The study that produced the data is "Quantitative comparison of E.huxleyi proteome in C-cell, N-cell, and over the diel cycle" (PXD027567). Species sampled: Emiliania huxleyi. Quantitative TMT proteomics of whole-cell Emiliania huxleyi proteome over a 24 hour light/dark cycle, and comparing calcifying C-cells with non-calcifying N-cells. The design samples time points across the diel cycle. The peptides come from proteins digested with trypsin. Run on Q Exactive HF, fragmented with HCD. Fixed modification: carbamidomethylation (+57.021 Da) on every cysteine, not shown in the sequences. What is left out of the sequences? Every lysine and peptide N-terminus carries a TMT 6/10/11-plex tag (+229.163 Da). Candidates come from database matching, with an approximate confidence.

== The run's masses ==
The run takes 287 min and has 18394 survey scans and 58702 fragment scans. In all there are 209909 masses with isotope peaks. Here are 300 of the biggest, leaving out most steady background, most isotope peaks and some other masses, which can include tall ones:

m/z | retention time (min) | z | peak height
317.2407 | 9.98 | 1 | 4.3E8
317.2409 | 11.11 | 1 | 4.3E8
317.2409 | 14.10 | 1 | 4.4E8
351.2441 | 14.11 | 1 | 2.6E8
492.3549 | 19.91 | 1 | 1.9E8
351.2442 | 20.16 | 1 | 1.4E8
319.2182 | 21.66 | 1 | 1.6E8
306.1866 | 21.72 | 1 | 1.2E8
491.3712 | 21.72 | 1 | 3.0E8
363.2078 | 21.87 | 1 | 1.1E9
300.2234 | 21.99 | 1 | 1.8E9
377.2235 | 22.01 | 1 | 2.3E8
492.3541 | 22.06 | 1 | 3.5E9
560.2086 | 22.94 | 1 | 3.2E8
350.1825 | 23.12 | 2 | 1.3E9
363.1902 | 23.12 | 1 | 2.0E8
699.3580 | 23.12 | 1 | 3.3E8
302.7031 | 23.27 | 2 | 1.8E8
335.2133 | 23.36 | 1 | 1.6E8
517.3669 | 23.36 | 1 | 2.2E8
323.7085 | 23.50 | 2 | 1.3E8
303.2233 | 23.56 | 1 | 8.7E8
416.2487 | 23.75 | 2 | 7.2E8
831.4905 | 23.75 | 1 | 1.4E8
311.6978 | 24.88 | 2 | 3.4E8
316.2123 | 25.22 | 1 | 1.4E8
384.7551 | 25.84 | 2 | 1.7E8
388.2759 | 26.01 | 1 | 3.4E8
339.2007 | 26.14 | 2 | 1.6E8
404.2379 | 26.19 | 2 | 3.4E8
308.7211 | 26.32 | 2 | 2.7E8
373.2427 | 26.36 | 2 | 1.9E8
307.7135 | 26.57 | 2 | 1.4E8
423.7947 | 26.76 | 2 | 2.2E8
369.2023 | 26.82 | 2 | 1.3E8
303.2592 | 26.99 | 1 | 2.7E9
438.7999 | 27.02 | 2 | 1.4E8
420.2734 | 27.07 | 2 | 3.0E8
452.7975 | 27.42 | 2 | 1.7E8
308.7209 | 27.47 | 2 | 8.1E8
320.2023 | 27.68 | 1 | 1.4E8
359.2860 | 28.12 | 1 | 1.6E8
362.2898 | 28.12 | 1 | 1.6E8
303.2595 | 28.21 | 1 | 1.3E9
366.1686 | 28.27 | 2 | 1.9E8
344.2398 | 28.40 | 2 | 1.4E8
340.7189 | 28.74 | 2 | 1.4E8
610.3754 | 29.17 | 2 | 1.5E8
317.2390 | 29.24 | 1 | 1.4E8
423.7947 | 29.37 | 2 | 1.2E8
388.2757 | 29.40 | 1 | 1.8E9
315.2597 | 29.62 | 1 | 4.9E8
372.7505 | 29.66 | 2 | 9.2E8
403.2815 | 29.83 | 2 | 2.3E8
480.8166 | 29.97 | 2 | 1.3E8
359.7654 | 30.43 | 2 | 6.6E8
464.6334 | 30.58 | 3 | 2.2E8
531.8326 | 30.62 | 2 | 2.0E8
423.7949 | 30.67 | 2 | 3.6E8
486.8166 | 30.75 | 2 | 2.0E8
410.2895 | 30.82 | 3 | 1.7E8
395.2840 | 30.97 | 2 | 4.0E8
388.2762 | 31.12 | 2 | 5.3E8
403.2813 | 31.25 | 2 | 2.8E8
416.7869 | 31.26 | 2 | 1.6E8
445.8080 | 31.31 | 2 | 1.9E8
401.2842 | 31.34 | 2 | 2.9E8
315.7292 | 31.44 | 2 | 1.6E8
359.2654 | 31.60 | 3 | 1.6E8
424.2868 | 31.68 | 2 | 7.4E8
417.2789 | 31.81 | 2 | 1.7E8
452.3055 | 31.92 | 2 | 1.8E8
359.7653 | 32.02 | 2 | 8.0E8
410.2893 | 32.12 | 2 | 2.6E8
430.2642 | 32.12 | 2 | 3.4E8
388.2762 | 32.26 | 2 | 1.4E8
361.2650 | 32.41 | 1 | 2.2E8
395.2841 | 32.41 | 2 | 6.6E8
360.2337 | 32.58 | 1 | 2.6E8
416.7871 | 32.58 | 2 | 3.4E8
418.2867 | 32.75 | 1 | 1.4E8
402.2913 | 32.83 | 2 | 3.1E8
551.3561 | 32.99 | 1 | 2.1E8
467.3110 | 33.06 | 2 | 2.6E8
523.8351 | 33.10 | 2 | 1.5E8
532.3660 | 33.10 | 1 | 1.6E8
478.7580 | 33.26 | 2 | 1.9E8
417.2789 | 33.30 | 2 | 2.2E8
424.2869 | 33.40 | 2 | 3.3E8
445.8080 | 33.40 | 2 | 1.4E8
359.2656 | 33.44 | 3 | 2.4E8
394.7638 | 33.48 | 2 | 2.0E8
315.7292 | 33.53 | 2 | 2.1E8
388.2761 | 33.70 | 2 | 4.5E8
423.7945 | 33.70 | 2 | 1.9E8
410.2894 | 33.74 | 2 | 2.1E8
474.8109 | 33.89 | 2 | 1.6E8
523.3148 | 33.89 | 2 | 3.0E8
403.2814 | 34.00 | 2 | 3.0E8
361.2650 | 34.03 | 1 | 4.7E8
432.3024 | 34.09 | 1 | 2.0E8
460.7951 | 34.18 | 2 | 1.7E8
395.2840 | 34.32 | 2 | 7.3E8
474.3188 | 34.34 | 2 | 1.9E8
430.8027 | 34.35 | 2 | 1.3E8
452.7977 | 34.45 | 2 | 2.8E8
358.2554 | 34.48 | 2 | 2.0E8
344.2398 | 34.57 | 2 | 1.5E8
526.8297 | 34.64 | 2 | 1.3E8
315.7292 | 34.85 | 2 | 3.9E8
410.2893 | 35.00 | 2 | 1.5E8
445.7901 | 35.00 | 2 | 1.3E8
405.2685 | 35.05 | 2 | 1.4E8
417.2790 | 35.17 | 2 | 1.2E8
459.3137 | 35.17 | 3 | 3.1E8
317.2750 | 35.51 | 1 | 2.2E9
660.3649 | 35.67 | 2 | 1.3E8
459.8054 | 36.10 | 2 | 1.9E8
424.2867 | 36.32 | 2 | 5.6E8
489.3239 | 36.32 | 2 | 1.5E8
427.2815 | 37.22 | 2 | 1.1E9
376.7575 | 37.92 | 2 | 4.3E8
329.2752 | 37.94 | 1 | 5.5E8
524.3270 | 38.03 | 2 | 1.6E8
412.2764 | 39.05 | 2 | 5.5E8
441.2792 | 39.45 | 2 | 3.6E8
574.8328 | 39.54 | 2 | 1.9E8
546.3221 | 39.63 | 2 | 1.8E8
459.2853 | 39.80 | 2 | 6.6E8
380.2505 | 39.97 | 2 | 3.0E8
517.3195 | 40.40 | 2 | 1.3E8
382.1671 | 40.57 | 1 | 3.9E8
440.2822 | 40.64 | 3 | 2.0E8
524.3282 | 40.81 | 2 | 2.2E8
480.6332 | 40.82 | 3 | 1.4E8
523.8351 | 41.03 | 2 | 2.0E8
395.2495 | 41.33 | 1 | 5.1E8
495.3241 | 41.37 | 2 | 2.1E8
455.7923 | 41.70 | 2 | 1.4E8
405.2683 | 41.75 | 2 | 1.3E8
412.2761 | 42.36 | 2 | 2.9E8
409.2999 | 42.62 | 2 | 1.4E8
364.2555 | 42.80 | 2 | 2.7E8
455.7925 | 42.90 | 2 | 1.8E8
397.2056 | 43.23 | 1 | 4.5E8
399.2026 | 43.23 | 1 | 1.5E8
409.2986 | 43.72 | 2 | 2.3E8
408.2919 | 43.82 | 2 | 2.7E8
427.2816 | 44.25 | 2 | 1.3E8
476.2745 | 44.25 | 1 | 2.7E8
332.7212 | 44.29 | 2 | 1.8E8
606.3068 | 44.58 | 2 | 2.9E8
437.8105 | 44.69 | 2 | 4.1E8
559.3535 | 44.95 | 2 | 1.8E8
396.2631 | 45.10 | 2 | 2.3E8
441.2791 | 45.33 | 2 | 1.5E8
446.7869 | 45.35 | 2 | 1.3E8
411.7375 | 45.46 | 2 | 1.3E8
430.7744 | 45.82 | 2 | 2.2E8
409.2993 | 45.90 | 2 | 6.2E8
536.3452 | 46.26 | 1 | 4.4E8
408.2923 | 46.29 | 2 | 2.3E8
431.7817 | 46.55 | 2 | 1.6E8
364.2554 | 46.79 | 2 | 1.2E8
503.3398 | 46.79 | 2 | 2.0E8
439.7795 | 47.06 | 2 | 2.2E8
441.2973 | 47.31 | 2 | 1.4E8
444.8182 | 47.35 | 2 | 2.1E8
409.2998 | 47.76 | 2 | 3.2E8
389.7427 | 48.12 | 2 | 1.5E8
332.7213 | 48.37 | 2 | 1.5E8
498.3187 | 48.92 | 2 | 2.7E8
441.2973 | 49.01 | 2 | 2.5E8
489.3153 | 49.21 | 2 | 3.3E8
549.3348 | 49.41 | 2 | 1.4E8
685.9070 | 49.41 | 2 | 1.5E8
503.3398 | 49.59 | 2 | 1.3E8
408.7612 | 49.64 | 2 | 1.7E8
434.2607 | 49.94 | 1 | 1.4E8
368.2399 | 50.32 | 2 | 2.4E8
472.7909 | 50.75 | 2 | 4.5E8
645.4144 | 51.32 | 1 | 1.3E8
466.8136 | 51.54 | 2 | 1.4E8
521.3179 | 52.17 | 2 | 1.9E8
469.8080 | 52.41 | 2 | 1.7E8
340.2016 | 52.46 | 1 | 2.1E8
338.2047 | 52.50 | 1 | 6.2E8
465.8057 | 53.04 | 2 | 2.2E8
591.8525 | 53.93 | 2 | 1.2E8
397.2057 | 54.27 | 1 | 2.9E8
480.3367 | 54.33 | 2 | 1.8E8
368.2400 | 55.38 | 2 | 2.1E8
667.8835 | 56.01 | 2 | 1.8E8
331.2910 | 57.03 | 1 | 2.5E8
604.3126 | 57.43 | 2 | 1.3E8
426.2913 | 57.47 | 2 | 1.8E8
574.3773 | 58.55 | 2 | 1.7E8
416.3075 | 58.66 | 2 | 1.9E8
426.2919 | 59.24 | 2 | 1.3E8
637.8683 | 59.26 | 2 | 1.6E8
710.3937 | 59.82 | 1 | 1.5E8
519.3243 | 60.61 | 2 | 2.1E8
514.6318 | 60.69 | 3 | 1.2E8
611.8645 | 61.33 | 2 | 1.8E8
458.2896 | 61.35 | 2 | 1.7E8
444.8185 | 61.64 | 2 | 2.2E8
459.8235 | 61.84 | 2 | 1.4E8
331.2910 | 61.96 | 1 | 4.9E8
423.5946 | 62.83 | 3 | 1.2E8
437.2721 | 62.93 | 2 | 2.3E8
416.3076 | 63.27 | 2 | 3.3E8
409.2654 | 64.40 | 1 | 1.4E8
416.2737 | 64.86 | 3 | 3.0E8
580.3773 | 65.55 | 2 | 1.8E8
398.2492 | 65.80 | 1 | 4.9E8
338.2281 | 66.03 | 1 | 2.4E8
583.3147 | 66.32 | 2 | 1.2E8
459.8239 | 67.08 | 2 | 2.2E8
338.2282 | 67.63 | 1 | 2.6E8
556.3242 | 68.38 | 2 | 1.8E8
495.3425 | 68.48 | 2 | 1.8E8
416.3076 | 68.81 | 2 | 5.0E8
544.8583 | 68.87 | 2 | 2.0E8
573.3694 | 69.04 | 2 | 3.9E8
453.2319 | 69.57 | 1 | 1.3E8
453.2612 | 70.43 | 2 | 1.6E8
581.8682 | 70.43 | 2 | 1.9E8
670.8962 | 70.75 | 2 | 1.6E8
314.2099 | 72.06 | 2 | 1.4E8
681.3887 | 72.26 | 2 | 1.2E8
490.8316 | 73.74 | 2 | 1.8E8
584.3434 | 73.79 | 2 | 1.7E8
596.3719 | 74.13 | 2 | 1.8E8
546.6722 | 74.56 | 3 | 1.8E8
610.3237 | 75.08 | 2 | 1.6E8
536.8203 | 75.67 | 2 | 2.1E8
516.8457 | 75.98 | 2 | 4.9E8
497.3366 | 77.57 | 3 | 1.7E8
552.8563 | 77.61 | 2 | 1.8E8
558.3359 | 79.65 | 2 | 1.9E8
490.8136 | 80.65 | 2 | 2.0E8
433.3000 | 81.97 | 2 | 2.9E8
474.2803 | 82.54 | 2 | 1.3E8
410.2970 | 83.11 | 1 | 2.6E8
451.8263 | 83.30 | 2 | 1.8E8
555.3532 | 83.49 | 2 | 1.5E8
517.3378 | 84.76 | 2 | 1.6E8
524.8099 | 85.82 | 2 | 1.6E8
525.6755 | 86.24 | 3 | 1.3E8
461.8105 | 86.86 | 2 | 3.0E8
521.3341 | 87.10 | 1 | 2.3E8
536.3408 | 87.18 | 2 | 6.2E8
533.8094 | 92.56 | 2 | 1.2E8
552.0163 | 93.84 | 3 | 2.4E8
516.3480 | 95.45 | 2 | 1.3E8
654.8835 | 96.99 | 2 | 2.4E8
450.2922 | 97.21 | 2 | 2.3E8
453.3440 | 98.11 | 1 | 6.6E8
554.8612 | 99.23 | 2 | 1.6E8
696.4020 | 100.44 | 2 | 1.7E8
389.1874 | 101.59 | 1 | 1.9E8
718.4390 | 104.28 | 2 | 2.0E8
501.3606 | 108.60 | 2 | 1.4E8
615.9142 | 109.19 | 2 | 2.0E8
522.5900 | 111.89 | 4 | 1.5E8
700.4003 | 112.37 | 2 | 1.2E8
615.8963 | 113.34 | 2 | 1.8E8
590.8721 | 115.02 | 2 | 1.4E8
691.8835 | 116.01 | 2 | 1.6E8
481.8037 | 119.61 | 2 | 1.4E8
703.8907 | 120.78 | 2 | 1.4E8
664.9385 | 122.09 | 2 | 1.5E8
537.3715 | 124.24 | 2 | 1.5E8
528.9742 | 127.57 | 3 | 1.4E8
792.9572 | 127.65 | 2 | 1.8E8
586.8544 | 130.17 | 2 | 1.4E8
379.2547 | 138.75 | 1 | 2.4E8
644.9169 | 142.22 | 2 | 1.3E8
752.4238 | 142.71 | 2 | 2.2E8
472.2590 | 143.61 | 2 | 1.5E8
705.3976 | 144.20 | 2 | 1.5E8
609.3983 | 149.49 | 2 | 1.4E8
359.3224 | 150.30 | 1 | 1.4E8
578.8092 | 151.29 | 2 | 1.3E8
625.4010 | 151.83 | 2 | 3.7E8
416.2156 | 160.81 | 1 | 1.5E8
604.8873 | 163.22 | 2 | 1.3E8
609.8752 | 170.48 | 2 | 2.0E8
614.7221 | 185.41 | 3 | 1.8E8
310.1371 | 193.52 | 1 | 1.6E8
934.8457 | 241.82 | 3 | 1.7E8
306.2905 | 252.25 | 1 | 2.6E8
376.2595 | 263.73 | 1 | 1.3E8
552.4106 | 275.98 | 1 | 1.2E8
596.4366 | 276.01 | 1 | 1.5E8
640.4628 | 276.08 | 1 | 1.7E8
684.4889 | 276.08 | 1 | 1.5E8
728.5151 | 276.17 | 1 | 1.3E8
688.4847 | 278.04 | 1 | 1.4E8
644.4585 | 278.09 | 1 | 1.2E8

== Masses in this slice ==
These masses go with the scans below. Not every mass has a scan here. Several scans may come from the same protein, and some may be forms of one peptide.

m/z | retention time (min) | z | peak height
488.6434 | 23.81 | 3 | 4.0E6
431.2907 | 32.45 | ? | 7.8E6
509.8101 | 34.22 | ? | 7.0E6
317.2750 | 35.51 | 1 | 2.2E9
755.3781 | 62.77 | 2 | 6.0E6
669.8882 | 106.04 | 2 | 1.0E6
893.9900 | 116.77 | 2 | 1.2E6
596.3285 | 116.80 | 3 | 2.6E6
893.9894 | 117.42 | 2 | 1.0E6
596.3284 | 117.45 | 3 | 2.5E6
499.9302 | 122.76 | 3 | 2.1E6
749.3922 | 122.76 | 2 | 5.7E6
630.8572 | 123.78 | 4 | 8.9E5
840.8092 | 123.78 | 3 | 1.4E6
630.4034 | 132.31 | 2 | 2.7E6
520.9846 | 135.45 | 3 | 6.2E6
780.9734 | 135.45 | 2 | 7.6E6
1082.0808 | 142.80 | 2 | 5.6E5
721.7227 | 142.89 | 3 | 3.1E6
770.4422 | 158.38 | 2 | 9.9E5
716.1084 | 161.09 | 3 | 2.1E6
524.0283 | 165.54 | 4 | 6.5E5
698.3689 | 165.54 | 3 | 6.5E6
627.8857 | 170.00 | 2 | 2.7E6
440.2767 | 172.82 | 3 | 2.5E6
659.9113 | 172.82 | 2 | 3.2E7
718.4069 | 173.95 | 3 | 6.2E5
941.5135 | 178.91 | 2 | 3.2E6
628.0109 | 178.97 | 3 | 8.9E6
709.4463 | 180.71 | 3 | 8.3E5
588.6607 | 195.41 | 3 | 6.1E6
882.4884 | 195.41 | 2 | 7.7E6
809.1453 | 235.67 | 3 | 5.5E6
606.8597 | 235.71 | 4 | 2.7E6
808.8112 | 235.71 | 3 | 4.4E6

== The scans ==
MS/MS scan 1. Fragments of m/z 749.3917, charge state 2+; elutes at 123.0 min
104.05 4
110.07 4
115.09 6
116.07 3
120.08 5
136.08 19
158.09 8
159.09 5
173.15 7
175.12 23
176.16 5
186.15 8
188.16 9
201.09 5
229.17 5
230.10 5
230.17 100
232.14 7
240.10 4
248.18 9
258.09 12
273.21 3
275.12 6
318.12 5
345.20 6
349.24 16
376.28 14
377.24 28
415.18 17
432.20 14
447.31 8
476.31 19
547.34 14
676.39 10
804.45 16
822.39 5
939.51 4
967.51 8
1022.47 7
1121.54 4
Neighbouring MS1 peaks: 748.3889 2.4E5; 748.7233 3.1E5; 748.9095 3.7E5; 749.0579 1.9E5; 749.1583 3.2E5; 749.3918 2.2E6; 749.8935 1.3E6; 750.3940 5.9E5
Fragment annotation:
120.08: imm. F
136.08: imm. Y
158.09: y1-NH3
175.12: y1
201.09: int AE
230.10: int PC-CO
230.17: cleaved tag
258.09: int PC
318.12: y2-NH3
349.24: a1
377.24: b1
415.18: y3-NH3
432.20: y3
476.31: b2
547.34: b3
676.39: b4
804.45: b5
822.39: y6
939.51: a6
967.51: b6
1022.47: y8
1121.54: y9
Possible sequences:
1) FVAEQYVPCR (0.99)
Protein: Mitochondrial processing peptidase (EMIHUDRAFT_443369, R1F0W9)

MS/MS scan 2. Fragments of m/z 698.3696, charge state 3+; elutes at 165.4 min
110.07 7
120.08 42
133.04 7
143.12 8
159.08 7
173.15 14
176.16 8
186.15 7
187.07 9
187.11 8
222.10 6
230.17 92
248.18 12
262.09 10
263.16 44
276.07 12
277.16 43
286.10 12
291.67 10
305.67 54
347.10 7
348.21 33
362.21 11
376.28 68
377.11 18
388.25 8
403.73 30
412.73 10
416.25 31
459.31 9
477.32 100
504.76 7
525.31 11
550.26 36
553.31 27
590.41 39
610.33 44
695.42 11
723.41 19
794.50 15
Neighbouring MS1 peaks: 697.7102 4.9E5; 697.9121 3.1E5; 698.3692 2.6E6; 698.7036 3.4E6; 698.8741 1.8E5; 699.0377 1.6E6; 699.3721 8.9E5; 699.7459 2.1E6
Fragment annotation:
110.07: imm. H
120.08: imm. F
133.04: imm. C(cam)
159.08: int DA-CO
187.07: int DA
230.17: cleaved tag
262.09: int TC
276.07: int CD
277.16: b2++
305.67: b3++
347.10: int CDA
362.21: b4++
376.28: y1
377.11: int TCD
388.25: a1
403.73: b5-H2O++
412.73: b5++
416.25: b1
459.31: y2-H2O
477.32: y2
525.31: a2
550.26: b7++
553.31: b2
590.41: y3
610.33: b3
695.42: a4
723.41: b4
794.50: y5
Possible sequences:
1) WHGITCDAEGFITK (0.99)
Protein: Leucine-rich repeat-containing N-terminal plant-type domain-containing protein (EMIHUDRAFT_125588, R1DXD0)

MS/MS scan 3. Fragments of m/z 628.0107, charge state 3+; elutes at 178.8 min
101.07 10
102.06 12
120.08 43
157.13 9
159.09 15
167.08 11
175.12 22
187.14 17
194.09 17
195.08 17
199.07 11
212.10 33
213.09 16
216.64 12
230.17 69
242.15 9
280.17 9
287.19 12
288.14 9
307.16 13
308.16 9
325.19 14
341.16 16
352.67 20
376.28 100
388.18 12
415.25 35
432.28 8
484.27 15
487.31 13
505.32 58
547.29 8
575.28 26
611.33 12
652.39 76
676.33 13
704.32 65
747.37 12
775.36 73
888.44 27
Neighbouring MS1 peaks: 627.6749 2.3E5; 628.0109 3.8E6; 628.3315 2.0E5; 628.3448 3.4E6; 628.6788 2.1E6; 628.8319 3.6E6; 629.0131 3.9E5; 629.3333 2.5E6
Fragment annotation:
101.07: imm. Q
102.06: imm. E
120.08: imm. F
230.17: cleaved tag
242.15: int LQ
287.19: b1
376.28: y1
415.25: b2
487.31: y2-H2O
505.32: y2
547.29: a3
575.28: b3
652.39: y3
676.33: a4
704.32: b4
747.37: a5
775.36: b5
888.44: b6
Possible sequences:
1) GQCEALQTLFEK (0.99)
Protein: Leucine-rich repeat-containing N-terminal plant-type domain-containing protein (EMIHUDRAFT_125588, R1DXD0)

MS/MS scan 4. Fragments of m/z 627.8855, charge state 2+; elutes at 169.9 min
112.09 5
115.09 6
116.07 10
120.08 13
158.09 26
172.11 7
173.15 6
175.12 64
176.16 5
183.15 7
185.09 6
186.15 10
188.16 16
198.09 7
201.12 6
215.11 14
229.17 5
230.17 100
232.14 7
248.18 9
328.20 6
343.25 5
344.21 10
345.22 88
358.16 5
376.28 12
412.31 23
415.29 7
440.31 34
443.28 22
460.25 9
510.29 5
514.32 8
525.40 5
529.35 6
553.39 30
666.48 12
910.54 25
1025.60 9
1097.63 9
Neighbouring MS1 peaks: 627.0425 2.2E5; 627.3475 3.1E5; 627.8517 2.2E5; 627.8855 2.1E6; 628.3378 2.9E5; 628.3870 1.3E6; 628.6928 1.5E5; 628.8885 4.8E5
Fragment annotation:
112.09: imm. R-NH3
158.09: y1-NH3
175.12: y1
215.11: y2-NH3
230.17: cleaved tag
232.14: y2
328.20: y3-NH3
345.22: y3
358.16: int LED
412.31: a2
440.31: b2
460.25: y4
525.40: a3
553.39: b3
666.48: b4
910.54: b6
Possible sequences:
1) PILLEDIGR (0.99)
Protein: Mitochondrial processing peptidase (EMIHUDRAFT_443369, R1F0W9)

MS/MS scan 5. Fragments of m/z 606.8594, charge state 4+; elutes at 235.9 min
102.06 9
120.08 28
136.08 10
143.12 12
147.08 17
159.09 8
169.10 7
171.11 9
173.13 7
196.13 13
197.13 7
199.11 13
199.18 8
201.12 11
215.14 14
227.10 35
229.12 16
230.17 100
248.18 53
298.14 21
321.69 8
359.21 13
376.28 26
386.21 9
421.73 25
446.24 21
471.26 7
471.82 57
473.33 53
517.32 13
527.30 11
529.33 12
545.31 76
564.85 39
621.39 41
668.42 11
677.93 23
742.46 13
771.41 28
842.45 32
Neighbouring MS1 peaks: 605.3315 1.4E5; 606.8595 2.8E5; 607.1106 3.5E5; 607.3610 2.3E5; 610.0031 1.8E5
Fragment annotation:
102.06: imm. E
143.12: int AV-CO
171.11: int AV
173.13: int TV-CO
197.13: int VP
199.11: int PE-CO
201.12: int TV
227.10: int PE
229.12: int VE
230.17: cleaved tag
298.14: int PEA
359.21: b1
376.28: y1
446.24: b2
471.82: y6++
473.33: y2
517.32: a3
527.30: b3-H2O
529.33: y7++
545.31: b3
564.85: y8++
621.39: y9++
677.93: y10++
742.46: y11++
771.41: b5
842.45: b6
Possible sequences:
1) ESVPEAVELLADTVLRPK (0.99)
Protein: Mitochondrial processing peptidase (EMIHUDRAFT_443369, R1F0W9)

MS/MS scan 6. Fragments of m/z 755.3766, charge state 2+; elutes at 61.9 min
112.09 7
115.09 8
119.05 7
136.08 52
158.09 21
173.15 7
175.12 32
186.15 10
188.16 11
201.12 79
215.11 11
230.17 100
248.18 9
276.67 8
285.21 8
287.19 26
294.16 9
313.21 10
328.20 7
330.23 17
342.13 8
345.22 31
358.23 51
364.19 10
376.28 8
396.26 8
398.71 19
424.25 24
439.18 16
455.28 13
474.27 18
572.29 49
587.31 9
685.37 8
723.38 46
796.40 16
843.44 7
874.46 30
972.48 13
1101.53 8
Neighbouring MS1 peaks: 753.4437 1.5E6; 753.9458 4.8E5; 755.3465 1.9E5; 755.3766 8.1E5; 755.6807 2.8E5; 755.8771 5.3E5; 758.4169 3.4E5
Fragment annotation:
112.09: imm. R-NH3
158.09: y1-NH3
175.12: y1
215.11: y2-NH3
230.17: cleaved tag
328.20: y3-NH3
345.22: y3
474.27: y4
572.29: b4-CH4SO
685.37: b5-CH4SO
723.38: precursor-CH4SO++
843.44: b7-CH4SO
874.46: y8
972.48: b8-CH4SO
1101.53: b9-CH4SO
Possible sequences:
1) M(ox)GSDISAEELGR (0.90)
Protein: Mitochondrial processing peptidase (EMIHUDRAFT_443369, R1F0W9)

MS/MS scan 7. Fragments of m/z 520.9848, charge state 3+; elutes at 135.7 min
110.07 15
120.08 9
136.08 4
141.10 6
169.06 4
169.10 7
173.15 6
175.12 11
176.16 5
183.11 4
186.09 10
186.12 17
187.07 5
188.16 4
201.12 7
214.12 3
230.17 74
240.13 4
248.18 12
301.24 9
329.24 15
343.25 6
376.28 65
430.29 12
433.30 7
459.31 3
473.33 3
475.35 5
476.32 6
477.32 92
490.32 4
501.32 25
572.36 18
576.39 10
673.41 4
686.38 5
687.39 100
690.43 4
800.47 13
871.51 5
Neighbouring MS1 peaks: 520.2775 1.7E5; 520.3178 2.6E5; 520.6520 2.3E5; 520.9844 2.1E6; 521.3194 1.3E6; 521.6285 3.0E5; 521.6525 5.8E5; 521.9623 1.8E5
Fragment annotation:
183.11: int VT-H2O
186.09: int AN
186.12: int NV-CO
187.07: int AD
201.12: int VT
214.12: int NV
230.17: cleaved tag
301.24: a1
329.24: b1
376.28: y1
430.29: b2
459.31: y2-H2O
473.33: a3
477.32: y2
501.32: b3
572.36: b4
576.39: y3
673.41: y4-NH3
687.39: b5
690.43: y4
800.47: b6
871.51: b7
Possible sequences:
1) VTAADLANVTK (0.99)
Protein: Mitochondrial processing peptidase (EMIHUDRAFT_443369, R1F0W9)

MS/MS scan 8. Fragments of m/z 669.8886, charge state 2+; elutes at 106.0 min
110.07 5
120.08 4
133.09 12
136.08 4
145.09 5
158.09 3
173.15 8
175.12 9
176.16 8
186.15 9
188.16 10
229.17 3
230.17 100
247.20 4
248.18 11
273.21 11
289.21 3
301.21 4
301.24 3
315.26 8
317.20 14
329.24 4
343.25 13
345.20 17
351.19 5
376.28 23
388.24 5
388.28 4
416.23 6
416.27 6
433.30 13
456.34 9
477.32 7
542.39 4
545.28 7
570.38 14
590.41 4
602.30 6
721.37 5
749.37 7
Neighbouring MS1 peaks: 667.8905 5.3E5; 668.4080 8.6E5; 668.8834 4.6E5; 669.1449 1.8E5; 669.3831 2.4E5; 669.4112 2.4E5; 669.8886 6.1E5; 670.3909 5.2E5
Relative to scan 2, this peptide measures about 754.32 Da lighter. Shared peaks include scan 2's y1, y2 and y3.
Fragment annotation:
120.08: imm. F
230.17: cleaved tag
317.20: a1
345.20: b1
376.28: y1
388.24: a2
416.23: b2
477.32: y2
545.28: b3
590.41: y3
602.30: b4
721.37: a5
749.37: b5
Possible sequences:
1) DAEGFITK (0.98)
Protein: Leucine-rich repeat-containing N-terminal plant-type domain-containing protein (EMIHUDRAFT_125588, R1DXD0)

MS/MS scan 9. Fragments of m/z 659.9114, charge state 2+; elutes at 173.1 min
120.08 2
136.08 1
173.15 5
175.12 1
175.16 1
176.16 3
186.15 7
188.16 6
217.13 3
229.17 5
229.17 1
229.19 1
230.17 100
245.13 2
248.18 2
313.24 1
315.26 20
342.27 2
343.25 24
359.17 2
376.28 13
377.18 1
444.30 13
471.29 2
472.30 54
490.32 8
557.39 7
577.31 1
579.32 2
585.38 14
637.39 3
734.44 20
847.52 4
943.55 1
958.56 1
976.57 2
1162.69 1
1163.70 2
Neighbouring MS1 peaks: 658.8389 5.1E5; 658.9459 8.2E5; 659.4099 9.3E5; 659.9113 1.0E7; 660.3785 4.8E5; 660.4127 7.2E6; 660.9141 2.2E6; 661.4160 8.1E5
Fragment annotation:
120.08: imm. F
217.13: int PF-CO
230.17: cleaved tag
245.13: int PF
315.26: a1
343.25: b1
359.17: int PFN
376.28: y1
444.30: a2
472.30: b2
490.32: y2
557.39: a3
585.38: b3
637.39: y3
734.44: y4
847.52: y5
943.55: b6
958.56: y6-H2O
976.57: y6
Possible sequences:
1) IELPFNK (0.95)
Protein: Leucine-rich repeat-containing N-terminal plant-type domain-containing protein (EMIHUDRAFT_125588, R1DXD0)

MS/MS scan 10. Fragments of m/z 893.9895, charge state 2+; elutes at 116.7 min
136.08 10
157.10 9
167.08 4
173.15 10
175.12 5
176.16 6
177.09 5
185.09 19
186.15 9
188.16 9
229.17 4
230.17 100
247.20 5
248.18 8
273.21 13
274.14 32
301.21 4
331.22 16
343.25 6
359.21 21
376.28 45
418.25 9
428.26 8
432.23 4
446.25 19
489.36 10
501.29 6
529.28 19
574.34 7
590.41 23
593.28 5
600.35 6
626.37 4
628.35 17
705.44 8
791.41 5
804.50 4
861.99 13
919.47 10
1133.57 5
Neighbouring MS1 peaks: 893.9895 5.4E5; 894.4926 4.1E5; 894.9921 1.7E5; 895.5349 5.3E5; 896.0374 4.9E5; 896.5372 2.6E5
Fragment annotation:
136.08: imm. Y
230.17: cleaved tag
331.22: a1
359.21: b1
376.28: y1
418.25: a2
446.25: b2
489.36: y2
529.28: b3-CH4SO
590.41: y3
593.28: b3
628.35: b4-CH4SO
705.44: y4
791.41: b5-CH4SO
804.50: y5
861.99: precursor-CH4SO++
919.47: b6-CH4SO
1133.57: b8-CH4SO
Possible sequences:
1) ESM(ox)VYQVDTLK (0.99)
Protein: Mitochondrial processing peptidase (EMIHUDRAFT_443369, R1F0W9)

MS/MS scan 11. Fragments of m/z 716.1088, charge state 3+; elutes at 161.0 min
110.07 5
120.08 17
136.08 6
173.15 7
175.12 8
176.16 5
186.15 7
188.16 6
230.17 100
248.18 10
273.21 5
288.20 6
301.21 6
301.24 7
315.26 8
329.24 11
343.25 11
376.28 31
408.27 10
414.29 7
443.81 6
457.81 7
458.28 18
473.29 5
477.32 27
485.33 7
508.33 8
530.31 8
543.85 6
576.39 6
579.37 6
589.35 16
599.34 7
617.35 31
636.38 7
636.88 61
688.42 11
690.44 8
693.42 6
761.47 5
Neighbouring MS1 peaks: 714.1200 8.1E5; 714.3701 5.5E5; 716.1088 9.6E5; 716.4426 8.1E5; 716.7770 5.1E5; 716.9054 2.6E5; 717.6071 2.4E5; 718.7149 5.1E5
Compared with scan 7, this peptide measures about 585.37 Da heavier. The peaks in common include that scan's y1, y2, y3 and y4.
Fragment annotation:
230.17: cleaved tag
315.26: a1
343.25: b1
376.28: y1
408.27: b3++
457.81: b4++
458.28: b2
473.29: int DK
477.32: y2
508.33: b5++
543.85: b6++
576.39: y3
579.37: b7++
636.88: b8++
690.44: y4
693.42: b9++
761.47: y5
Possible sequences:
1) IDKVTAADLANVTK (0.99)
Protein: Mitochondrial processing peptidase (EMIHUDRAFT_443369, R1F0W9)

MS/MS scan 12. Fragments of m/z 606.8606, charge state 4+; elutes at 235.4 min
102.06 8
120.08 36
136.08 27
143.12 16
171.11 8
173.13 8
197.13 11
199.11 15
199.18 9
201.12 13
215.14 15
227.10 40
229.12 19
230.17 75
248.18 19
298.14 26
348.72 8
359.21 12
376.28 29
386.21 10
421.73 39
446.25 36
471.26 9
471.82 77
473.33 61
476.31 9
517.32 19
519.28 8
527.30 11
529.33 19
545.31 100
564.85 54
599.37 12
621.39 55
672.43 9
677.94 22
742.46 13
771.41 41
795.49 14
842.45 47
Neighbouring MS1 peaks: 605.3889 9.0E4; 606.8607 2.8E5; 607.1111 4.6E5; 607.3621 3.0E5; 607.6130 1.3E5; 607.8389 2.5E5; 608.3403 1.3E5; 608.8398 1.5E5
The same precursor as scan 5. Shared peaks include scan 5's y1, y2, y6++, y7++, y8++, y9++, y10++ and y11++.
Fragment annotation:
102.06: imm. E
143.12: int AV-CO
171.11: int AV
173.13: int TV-CO
197.13: int VP
199.11: int PE-CO
201.12: int TV
227.10: int PE
229.12: int VE
230.17: cleaved tag
298.14: int PEA
359.21: b1
376.28: y1
446.25: b2
471.82: y6++
473.33: y2
517.32: a3
527.30: b3-H2O
529.33: y7++
545.31: b3
564.85: y8++
621.39: y9++
677.94: y10++
742.46: y11++
771.41: b5
842.45: b6
Possible sequences:
1) ESVPEAVELLADTVLRPK (0.99)
Protein: Mitochondrial processing peptidase (EMIHUDRAFT_443369, R1F0W9)

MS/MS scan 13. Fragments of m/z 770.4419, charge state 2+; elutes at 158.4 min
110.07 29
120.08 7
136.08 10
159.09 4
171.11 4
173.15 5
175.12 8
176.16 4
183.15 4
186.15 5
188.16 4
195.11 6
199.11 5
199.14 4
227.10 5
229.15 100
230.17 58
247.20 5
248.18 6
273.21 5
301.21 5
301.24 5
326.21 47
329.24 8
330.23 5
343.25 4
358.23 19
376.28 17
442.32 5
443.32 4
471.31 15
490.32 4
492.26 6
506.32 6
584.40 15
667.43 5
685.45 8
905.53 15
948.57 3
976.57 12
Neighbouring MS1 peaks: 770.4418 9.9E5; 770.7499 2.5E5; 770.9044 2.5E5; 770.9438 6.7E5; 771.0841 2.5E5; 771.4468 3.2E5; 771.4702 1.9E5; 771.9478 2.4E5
Fragment annotation:
110.07: imm. H
136.08: imm. Y
171.11: int TP-CO
195.11: int PP
199.11: int TP
229.15: y2
230.17: cleaved tag
326.21: y3
330.23: a1
358.23: b1
443.32: a2
471.31: b2
584.40: b3
667.43: b4-H2O
685.45: b4
905.53: b6
948.57: a7
976.57: b7
Possible sequences:
1) QLLTYGAHTPPL (0.99)
Protein: Mitochondrial processing peptidase (EMIHUDRAFT_443369, R1F0W9)

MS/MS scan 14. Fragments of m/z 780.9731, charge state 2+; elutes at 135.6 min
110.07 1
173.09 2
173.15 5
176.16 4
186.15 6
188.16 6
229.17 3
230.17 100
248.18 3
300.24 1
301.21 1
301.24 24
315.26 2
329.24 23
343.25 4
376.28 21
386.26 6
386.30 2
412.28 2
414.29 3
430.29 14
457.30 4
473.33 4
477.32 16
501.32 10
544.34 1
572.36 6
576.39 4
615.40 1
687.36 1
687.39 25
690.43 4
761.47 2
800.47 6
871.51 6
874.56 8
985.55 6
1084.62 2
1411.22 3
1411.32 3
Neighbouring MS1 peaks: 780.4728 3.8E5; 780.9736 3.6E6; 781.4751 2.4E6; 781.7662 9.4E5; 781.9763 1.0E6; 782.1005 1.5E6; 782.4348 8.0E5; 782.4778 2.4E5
The same neutral mass as scan 7, in a different charge state and at about the same time. The peaks in common include that scan's b4, b5, b6, b7, y1, y2, y3 and y4.
Fragment annotation:
173.09: int TA
230.17: cleaved tag
301.24: a1
329.24: b1
376.28: y1
412.28: b2-H2O
430.29: b2
473.33: a3
477.32: y2
501.32: b3
572.36: b4
576.39: y3
687.39: b5
690.43: y4
761.47: y5
800.47: b6
871.51: b7
874.56: y6
985.55: b8
1084.62: b9
Possible sequences:
1) VTAADLANVTK (0.99)
Protein: Mitochondrial processing peptidase (EMIHUDRAFT_443369, R1F0W9)

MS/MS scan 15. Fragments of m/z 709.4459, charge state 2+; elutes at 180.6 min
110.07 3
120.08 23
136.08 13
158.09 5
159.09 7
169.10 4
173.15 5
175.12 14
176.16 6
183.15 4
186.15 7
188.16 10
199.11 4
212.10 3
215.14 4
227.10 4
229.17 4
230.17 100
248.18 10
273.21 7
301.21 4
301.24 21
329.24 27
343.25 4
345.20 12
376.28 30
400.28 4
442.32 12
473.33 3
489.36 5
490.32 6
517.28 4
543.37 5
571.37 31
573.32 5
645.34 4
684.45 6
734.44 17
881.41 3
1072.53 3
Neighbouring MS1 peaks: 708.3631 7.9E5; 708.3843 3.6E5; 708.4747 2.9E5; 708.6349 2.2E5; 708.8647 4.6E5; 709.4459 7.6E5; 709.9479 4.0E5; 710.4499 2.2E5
Fragment annotation:
120.08: imm. F
230.17: cleaved tag
301.24: a1
329.24: b1
376.28: y1
442.32: b2
490.32: y2
543.37: a3
571.37: b3
684.45: b4
734.44: y4
Possible sequences:
1) VIEIPFNK (0.85)
Protein: a variant or close relative of Leucine-rich repeat-containing N-terminal plant-type domain-containing protein (EMIHUDRAFT_125588, R1DXD0)

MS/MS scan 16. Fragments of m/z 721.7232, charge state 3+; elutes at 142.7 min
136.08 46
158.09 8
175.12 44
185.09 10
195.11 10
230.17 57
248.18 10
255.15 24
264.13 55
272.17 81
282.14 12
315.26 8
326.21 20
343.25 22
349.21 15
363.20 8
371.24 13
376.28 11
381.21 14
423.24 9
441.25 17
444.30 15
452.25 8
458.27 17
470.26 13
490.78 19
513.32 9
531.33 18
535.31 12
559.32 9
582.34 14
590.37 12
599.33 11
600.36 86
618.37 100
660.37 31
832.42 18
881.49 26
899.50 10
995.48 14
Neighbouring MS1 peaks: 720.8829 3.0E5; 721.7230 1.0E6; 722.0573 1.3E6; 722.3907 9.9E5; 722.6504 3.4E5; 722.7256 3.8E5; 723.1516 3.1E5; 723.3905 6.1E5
Fragment annotation:
136.08: imm. Y
158.09: y1-NH3
175.12: y1
185.09: int SP
195.11: int PP
230.17: cleaved tag
255.15: y2-NH3
264.13: int SPP-H2O
272.17: y2
282.14: int SPP
315.26: a1
343.25: b1
371.24: y3
381.21: int PPSV
441.25: y4-NH3
444.30: b2
452.25: int PPSVA
458.27: y4
513.32: b3-H2O
531.33: b3
559.32: y5
590.37: a4
600.36: b4-H2O
618.37: b4
660.37: y6
832.42: y8
881.49: b7-H2O
899.50: b7
995.48: y9
Possible sequences:
1) ITSSPPSVAVYGDTTSVPR (0.99)
Protein: Mitochondrial processing peptidase (EMIHUDRAFT_443369, R1F0W9)

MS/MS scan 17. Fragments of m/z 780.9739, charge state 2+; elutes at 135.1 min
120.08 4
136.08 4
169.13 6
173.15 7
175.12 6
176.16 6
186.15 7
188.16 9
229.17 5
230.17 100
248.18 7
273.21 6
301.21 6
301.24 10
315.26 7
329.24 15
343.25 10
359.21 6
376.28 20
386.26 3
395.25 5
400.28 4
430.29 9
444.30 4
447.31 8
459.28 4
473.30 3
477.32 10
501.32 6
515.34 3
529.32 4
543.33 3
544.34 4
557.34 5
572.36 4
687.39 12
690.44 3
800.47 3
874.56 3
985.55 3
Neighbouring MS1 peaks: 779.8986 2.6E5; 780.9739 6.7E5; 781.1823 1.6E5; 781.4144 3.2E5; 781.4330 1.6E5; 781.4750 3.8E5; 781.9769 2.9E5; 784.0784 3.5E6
Same neutral mass as scan 7, at another charge. Shared peaks include that scan's b2, b3, b4, b5, b6, y1, y2 and y4.
Fragment annotation:
230.17: cleaved tag
301.24: a1
329.24: b1
376.28: y1
430.29: b2
477.32: y2
501.32: b3
572.36: b4
687.39: b5
690.44: y4
800.47: b6
874.56: y6
985.55: b8
Possible sequences:
1) VTAADLANVTK (0.99)
Protein: Mitochondrial processing peptidase (EMIHUDRAFT_443369, R1F0W9)

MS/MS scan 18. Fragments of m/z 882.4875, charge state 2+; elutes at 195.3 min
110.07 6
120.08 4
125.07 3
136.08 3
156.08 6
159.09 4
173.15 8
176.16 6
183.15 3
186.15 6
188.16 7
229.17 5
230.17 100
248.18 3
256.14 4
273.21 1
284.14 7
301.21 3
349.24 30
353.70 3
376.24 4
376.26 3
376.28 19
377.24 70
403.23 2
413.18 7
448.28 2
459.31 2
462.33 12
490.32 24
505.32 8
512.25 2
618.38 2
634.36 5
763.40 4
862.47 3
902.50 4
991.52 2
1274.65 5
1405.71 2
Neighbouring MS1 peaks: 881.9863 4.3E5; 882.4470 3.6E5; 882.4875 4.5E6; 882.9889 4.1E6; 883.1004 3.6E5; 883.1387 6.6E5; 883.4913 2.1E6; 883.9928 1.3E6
Fragment annotation:
120.08: imm. F
159.09: imm. W
230.17: cleaved tag
256.14: int PW-CO
284.14: int PW
349.24: a1
376.28: y1
377.24: b1
413.18: int PWE
462.33: a2
490.32: b2
505.32: y2
512.25: int PWEV
634.36: y3
763.40: y4
862.47: y5
902.50: b5
991.52: y6
1274.65: y8
Possible sequences:
1) FLPWEVEEEK (0.99)
Protein: Mitochondrial processing peptidase (EMIHUDRAFT_443369, R1F0W9)

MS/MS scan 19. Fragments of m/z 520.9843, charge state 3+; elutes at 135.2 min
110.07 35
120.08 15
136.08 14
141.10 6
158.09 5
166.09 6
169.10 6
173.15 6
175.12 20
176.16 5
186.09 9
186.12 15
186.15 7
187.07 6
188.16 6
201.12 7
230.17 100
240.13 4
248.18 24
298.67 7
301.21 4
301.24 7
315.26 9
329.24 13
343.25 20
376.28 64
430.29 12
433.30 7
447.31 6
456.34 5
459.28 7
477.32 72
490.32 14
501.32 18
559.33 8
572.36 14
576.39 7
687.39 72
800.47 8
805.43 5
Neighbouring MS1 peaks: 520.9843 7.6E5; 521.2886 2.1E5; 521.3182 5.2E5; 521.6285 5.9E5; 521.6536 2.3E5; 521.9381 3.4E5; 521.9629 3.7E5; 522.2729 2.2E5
Same neutral mass as scan 14, at another charge and at about the same time. Shared peaks include scan 14's b2, b3, b4, b5, b6, y1, y2 and y3.
Fragment annotation:
158.09: int AN-CO
186.09: int AN
187.07: int AD
201.12: int VT
230.17: cleaved tag
301.24: a1
329.24: b1
376.28: y1
430.29: b2
477.32: y2
501.32: b3
572.36: b4
576.39: y3
687.39: b5
800.47: b6
Possible sequences:
1) VTAADLANVTK (0.99)
Protein: Mitochondrial processing peptidase (EMIHUDRAFT_443369, R1F0W9)

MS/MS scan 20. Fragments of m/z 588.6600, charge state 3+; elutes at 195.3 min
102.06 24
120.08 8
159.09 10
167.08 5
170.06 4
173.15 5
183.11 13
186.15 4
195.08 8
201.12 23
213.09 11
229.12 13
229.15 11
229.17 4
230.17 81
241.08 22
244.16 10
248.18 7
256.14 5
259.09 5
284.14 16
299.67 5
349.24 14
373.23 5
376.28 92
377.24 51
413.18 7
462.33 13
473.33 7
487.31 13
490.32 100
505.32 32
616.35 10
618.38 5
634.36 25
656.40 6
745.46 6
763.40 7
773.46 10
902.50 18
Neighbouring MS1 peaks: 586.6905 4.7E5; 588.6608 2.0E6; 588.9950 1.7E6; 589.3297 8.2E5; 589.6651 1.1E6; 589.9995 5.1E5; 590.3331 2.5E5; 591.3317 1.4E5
The same neutral mass as scan 18, at another charge and at about the same time. Shared peaks include that scan's b1, b2, b5, y1, y2, y3 and y4.
Fragment annotation:
102.06: imm. E
120.08: imm. F
159.09: imm. W
201.12: int EV-CO
229.12: int EV
230.17: cleaved tag
241.08: int EE-H2O
244.16: y2-H2O++
256.14: int PW-CO
259.09: int EE
284.14: int PW
349.24: a1
376.28: y1
377.24: b1
413.18: int PWE
462.33: a2
487.31: y2-H2O
490.32: b2
505.32: y2
616.35: y3-H2O
634.36: y3
745.46: a4
763.40: y4
773.46: b4
902.50: b5
Possible sequences:
1) FLPWEVEEEK (0.99)
Protein: Mitochondrial processing peptidase (EMIHUDRAFT_443369, R1F0W9)

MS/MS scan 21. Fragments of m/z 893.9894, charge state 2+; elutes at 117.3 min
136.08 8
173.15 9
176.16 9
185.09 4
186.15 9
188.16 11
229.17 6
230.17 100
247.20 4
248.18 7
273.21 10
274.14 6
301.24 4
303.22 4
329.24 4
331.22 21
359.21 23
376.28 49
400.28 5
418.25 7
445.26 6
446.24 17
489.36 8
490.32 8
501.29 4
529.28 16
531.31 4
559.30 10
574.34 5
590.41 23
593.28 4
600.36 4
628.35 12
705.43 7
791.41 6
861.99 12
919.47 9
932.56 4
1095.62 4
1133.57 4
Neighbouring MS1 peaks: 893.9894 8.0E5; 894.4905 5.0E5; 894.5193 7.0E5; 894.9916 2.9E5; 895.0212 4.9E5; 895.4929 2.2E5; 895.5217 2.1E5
Same precursor as scan 10. Shared peaks include scan 10's b1, b2, b3, y1, y2, y3 and y4.
Fragment annotation:
136.08: imm. Y
230.17: cleaved tag
331.22: a1
359.21: b1
376.28: y1
418.25: a2
446.24: b2
489.36: y2
529.28: b3-CH4SO
590.41: y3
593.28: b3
628.35: b4-CH4SO
705.43: y4
791.41: b5-CH4SO
861.99: precursor-CH4SO++
919.47: b6-CH4SO
932.56: y6
1095.62: y7
1133.57: b8-CH4SO
Possible sequences:
1) ESM(ox)VYQVDTLK (0.99)
Protein: Mitochondrial processing peptidase (EMIHUDRAFT_443369, R1F0W9)

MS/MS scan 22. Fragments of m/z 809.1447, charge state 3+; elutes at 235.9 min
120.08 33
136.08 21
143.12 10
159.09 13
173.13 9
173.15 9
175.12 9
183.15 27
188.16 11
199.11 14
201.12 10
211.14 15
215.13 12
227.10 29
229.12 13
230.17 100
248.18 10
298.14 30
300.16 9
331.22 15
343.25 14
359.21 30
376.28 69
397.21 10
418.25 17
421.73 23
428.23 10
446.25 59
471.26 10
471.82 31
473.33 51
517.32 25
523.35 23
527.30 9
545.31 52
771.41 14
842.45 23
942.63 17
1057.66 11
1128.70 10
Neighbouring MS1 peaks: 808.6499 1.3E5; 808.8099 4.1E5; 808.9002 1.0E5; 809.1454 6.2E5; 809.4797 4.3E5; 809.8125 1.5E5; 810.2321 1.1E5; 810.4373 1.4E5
Fragment annotation:
173.13: int TV-CO
199.11: int PE-CO
201.12: int TV
227.10: int PE
229.12: int VE
230.17: cleaved tag
298.14: int PEA
300.16: int EAV
331.22: a1
359.21: b1
376.28: y1
397.21: int VPEA
418.25: a2
428.23: b2-H2O
446.25: b2
471.82: y6++
473.33: y2
517.32: a3
527.30: b3-H2O
545.31: b3
771.41: b5
842.45: b6
942.63: y6
1057.66: y7
1128.70: y8
Possible sequences:
1) ESVPEAVELLADTVLRPK with an M+1 precursor (0.99)
Protein: Mitochondrial processing peptidase (EMIHUDRAFT_443369, R1F0W9)

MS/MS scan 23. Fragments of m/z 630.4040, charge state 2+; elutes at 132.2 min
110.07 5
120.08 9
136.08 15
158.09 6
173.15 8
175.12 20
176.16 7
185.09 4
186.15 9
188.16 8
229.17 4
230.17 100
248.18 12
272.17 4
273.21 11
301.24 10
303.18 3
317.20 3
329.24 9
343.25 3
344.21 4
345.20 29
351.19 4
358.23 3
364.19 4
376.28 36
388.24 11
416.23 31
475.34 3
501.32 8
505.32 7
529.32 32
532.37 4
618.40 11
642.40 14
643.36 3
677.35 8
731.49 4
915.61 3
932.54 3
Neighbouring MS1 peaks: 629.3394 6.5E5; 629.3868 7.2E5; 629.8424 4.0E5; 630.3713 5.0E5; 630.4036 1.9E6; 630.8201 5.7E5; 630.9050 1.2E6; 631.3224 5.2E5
Fragment annotation:
230.17: cleaved tag
317.20: a1
345.20: b1
376.28: y1
388.24: a2
416.23: b2
501.32: a3
505.32: y2
529.32: b3
618.40: y3
642.40: b4
731.49: y4
915.61: y6
Possible sequences:
1) DALILEK (0.50)
2) DAILLEK (0.50)
Protein: Flavin-containing monooxygenase (EMIHUDRAFT_229314, R1FE72)

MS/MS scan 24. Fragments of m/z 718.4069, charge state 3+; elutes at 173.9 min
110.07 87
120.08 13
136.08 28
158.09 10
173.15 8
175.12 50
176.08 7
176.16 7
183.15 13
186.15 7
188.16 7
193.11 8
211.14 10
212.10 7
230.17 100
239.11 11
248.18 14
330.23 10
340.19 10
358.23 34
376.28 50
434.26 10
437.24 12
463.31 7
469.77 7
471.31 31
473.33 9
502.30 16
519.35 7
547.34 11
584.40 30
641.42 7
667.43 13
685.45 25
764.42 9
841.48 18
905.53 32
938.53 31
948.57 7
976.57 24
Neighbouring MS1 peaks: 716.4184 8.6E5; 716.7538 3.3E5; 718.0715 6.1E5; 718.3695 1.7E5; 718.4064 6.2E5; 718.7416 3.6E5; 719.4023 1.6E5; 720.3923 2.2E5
Fragment annotation:
110.07: imm. H
136.08: imm. Y
158.09: y1-NH3
175.12: y1
183.15: int PL-CO
211.14: int PL
230.17: cleaved tag
239.11: int HT
330.23: a1
340.19: int PLE
358.23: b1
437.24: int PPLE
469.77: y8++
471.31: b2
502.30: y4
584.40: b3
667.43: b4-H2O
685.45: b4
841.48: y7
905.53: b6
938.53: y8
948.57: a7
976.57: b7
Possible sequences:
1) QLLTYGAHTPPLELVDR with an M+1 precursor (0.99)
Protein: Mitochondrial processing peptidase (EMIHUDRAFT_443369, R1F0W9)

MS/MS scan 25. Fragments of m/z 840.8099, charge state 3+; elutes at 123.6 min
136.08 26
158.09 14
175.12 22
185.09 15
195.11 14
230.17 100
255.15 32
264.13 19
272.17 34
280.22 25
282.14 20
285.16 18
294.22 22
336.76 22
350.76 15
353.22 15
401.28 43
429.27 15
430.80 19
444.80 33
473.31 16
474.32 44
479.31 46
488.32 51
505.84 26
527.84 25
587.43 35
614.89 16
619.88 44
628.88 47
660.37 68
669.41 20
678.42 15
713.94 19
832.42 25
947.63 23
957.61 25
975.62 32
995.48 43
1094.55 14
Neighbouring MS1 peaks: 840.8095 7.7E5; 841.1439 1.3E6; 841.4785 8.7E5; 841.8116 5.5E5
Compared with scan 16, the neutral mass is about 357.26 Da heavier. Shared peaks include that scan's y1, y2, y6, y8 and y9. Shifted by that mass: that scan's b4 to 975.62 (b5 here).
Fragment annotation:
136.08: imm. Y
158.09: y1-NH3
175.12: y1
185.09: int SP
195.11: int PP
230.17: cleaved tag
255.15: y2-NH3
264.13: int SPP-H2O
272.17: y2
282.14: int SPP
294.22: b1++
350.76: b2++
401.28: b3++
444.80: b4++
479.31: b5-H2O++
488.32: b5++
527.84: b6-H2O++
587.43: b1
619.88: b8-H2O++
628.88: b8++
660.37: y6
669.41: b9-H2O++
678.42: b9++
713.94: b10++
832.42: y8
947.63: a5
957.61: b5-H2O
975.62: b5
995.48: y9
1094.55: y10
Possible sequences:
1) KITSSPPSVAVYGDTTSVPR (0.99)
Protein: Mitochondrial processing peptidase (EMIHUDRAFT_443369, R1F0W9)

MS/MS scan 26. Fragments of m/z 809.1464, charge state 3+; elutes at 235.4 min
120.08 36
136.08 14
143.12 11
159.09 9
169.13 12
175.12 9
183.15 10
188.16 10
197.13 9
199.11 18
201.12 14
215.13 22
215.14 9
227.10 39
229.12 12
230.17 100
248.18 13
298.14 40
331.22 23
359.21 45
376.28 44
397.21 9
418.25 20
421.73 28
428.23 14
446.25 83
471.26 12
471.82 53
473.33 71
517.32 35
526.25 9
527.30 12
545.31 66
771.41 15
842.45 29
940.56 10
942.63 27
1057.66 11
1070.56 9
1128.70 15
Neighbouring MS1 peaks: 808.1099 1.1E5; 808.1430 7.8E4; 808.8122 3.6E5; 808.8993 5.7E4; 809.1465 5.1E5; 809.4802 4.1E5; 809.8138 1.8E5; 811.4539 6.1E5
Fragment annotation:
169.13: int VP-CO
197.13: int VP
199.11: int PE-CO
201.12: int TV
227.10: int PE
229.12: int VE
230.17: cleaved tag
298.14: int PEA
331.22: a1
359.21: b1
376.28: y1
397.21: int VPEA
418.25: a2
428.23: b2-H2O
446.25: b2
471.82: y6++
473.33: y2
517.32: a3
526.25: int PEAVE
527.30: b3-H2O
545.31: b3
771.41: b5
842.45: b6
940.56: y15++
942.63: y6
1057.66: y7
1070.56: b8
1128.70: y8
Possible sequences:
1) ESVPEAVELLADTVLRPK with an M+1 precursor (0.99)
Protein: Mitochondrial processing peptidase (EMIHUDRAFT_443369, R1F0W9)

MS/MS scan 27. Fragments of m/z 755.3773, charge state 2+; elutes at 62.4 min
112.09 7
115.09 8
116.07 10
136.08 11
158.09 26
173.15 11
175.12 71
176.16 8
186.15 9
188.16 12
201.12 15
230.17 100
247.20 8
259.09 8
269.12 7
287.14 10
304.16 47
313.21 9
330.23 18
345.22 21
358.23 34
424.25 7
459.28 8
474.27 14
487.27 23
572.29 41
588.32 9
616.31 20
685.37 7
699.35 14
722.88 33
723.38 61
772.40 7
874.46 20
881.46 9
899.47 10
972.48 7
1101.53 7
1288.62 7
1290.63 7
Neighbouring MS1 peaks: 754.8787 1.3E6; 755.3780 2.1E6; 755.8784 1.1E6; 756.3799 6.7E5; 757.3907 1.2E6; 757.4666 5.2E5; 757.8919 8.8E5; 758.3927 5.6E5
Same precursor as scan 6. Shared peaks include scan 6's y1, y3, y4 and y8.
Fragment annotation:
112.09: imm. R-NH3
158.09: y1-NH3
175.12: y1
230.17: cleaved tag
345.22: y3
474.27: y4
572.29: b4-CH4SO
685.37: b5-CH4SO
723.38: precursor-CH4SO++
772.40: b6-CH4SO
874.46: y8
972.48: b8-CH4SO
1101.53: b9-CH4SO
Possible sequences:
1) M(ox)GSDISAEELGR (0.85)
Protein: Mitochondrial processing peptidase (EMIHUDRAFT_443369, R1F0W9)

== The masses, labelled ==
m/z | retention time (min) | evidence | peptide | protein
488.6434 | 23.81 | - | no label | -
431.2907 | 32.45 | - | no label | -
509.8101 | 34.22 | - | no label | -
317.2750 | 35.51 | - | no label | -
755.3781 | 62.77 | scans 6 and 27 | M(ox)GSDISAEELGR | Mitochondrial processing peptidase (R1F0W9)
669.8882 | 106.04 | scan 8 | DAEGFITK | Leucine-rich repeat-containing N-terminal plant-type domain-containing protein (R1DXD0)
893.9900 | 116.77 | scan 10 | ESM(ox)VYQVDTLK | Mitochondrial processing peptidase (R1F0W9)
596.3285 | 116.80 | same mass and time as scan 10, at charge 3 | ESM(ox)VYQVDTLK | Mitochondrial processing peptidase (R1F0W9)
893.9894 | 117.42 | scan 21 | ESM(ox)VYQVDTLK | Mitochondrial processing peptidase (R1F0W9)
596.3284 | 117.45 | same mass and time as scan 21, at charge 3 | ESM(ox)VYQVDTLK | Mitochondrial processing peptidase (R1F0W9)
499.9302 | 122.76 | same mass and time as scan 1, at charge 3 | FVAEQYVPCR | Mitochondrial processing peptidase (R1F0W9)
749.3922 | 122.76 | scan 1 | FVAEQYVPCR | Mitochondrial processing peptidase (R1F0W9)
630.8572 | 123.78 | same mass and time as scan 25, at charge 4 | KITSSPPSVAVYGDTTSVPR | Mitochondrial processing peptidase (R1F0W9)
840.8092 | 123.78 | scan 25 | KITSSPPSVAVYGDTTSVPR | Mitochondrial processing peptidase (R1F0W9)
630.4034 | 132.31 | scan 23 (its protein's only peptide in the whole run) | DALILEK (I or L uncertain) | Flavin-containing monooxygenase (R1FE72) (rests on one peptide)
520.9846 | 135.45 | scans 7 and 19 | VTAADLANVTK | Mitochondrial processing peptidase (R1F0W9)
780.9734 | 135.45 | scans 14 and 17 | VTAADLANVTK | Mitochondrial processing peptidase (R1F0W9)
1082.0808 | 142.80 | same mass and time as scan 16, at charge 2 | ITSSPPSVAVYGDTTSVPR | Mitochondrial processing peptidase (R1F0W9)
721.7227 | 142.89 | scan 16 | ITSSPPSVAVYGDTTSVPR | Mitochondrial processing peptidase (R1F0W9)
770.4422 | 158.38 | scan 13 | QLLTYGAHTPPL | Mitochondrial processing peptidase (R1F0W9)
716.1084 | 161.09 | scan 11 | IDKVTAADLANVTK | Mitochondrial processing peptidase (R1F0W9)
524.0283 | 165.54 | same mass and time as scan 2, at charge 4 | WHGITCDAEGFITK | Leucine-rich repeat-containing N-terminal plant-type domain-containing protein (R1DXD0)
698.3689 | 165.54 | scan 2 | WHGITCDAEGFITK | Leucine-rich repeat-containing N-terminal plant-type domain-containing protein (R1DXD0)
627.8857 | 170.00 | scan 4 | PILLEDIGR | Mitochondrial processing peptidase (R1F0W9)
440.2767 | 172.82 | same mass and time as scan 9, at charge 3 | IELPFNK | Leucine-rich repeat-containing N-terminal plant-type domain-containing protein (R1DXD0)
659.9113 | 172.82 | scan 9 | IELPFNK | Leucine-rich repeat-containing N-terminal plant-type domain-containing protein (R1DXD0)
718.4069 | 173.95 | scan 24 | QLLTYGAHTPPLELVDR with an M+1 precursor | Mitochondrial processing peptidase (R1F0W9)
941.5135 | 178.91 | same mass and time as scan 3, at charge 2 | GQCEALQTLFEK | Leucine-rich repeat-containing N-terminal plant-type domain-containing protein (R1DXD0)
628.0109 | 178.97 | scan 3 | GQCEALQTLFEK | Leucine-rich repeat-containing N-terminal plant-type domain-containing protein (R1DXD0)
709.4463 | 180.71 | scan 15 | VIEIPFNK | a variant or close relative of Leucine-rich repeat-containing N-terminal plant-type domain-containing protein (R1DXD0)
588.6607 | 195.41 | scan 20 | FLPWEVEEEK | Mitochondrial processing peptidase (R1F0W9)
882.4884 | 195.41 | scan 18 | FLPWEVEEEK | Mitochondrial processing peptidase (R1F0W9)
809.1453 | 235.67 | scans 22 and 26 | ESVPEAVELLADTVLRPK with an M+1 precursor | Mitochondrial processing peptidase (R1F0W9)
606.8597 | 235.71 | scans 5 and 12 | ESVPEAVELLADTVLRPK | Mitochondrial processing peptidase (R1F0W9)
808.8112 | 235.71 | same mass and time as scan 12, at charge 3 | ESVPEAVELLADTVLRPK | Mitochondrial processing peptidase (R1F0W9)

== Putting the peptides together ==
- Scans 1, 4, 5, 6, 7, 10, 11, 12, 13, 14, 16, 17, 18, 19, 20, 21, 22, 24, 25, 26 and 27: 12 peptides of Mitochondrial processing peptidase (EMIHUDRAFT_443369, R1F0W9). These scans cover residues 12-50, 104-113, 263-274 and 291-350 of its 359 residues.
- Scans 2, 3, 8, 9 and 15: 5 peptides of Leucine-rich repeat-containing N-terminal plant-type domain-containing protein (EMIHUDRAFT_125588, R1DXD0) or of its close relatives.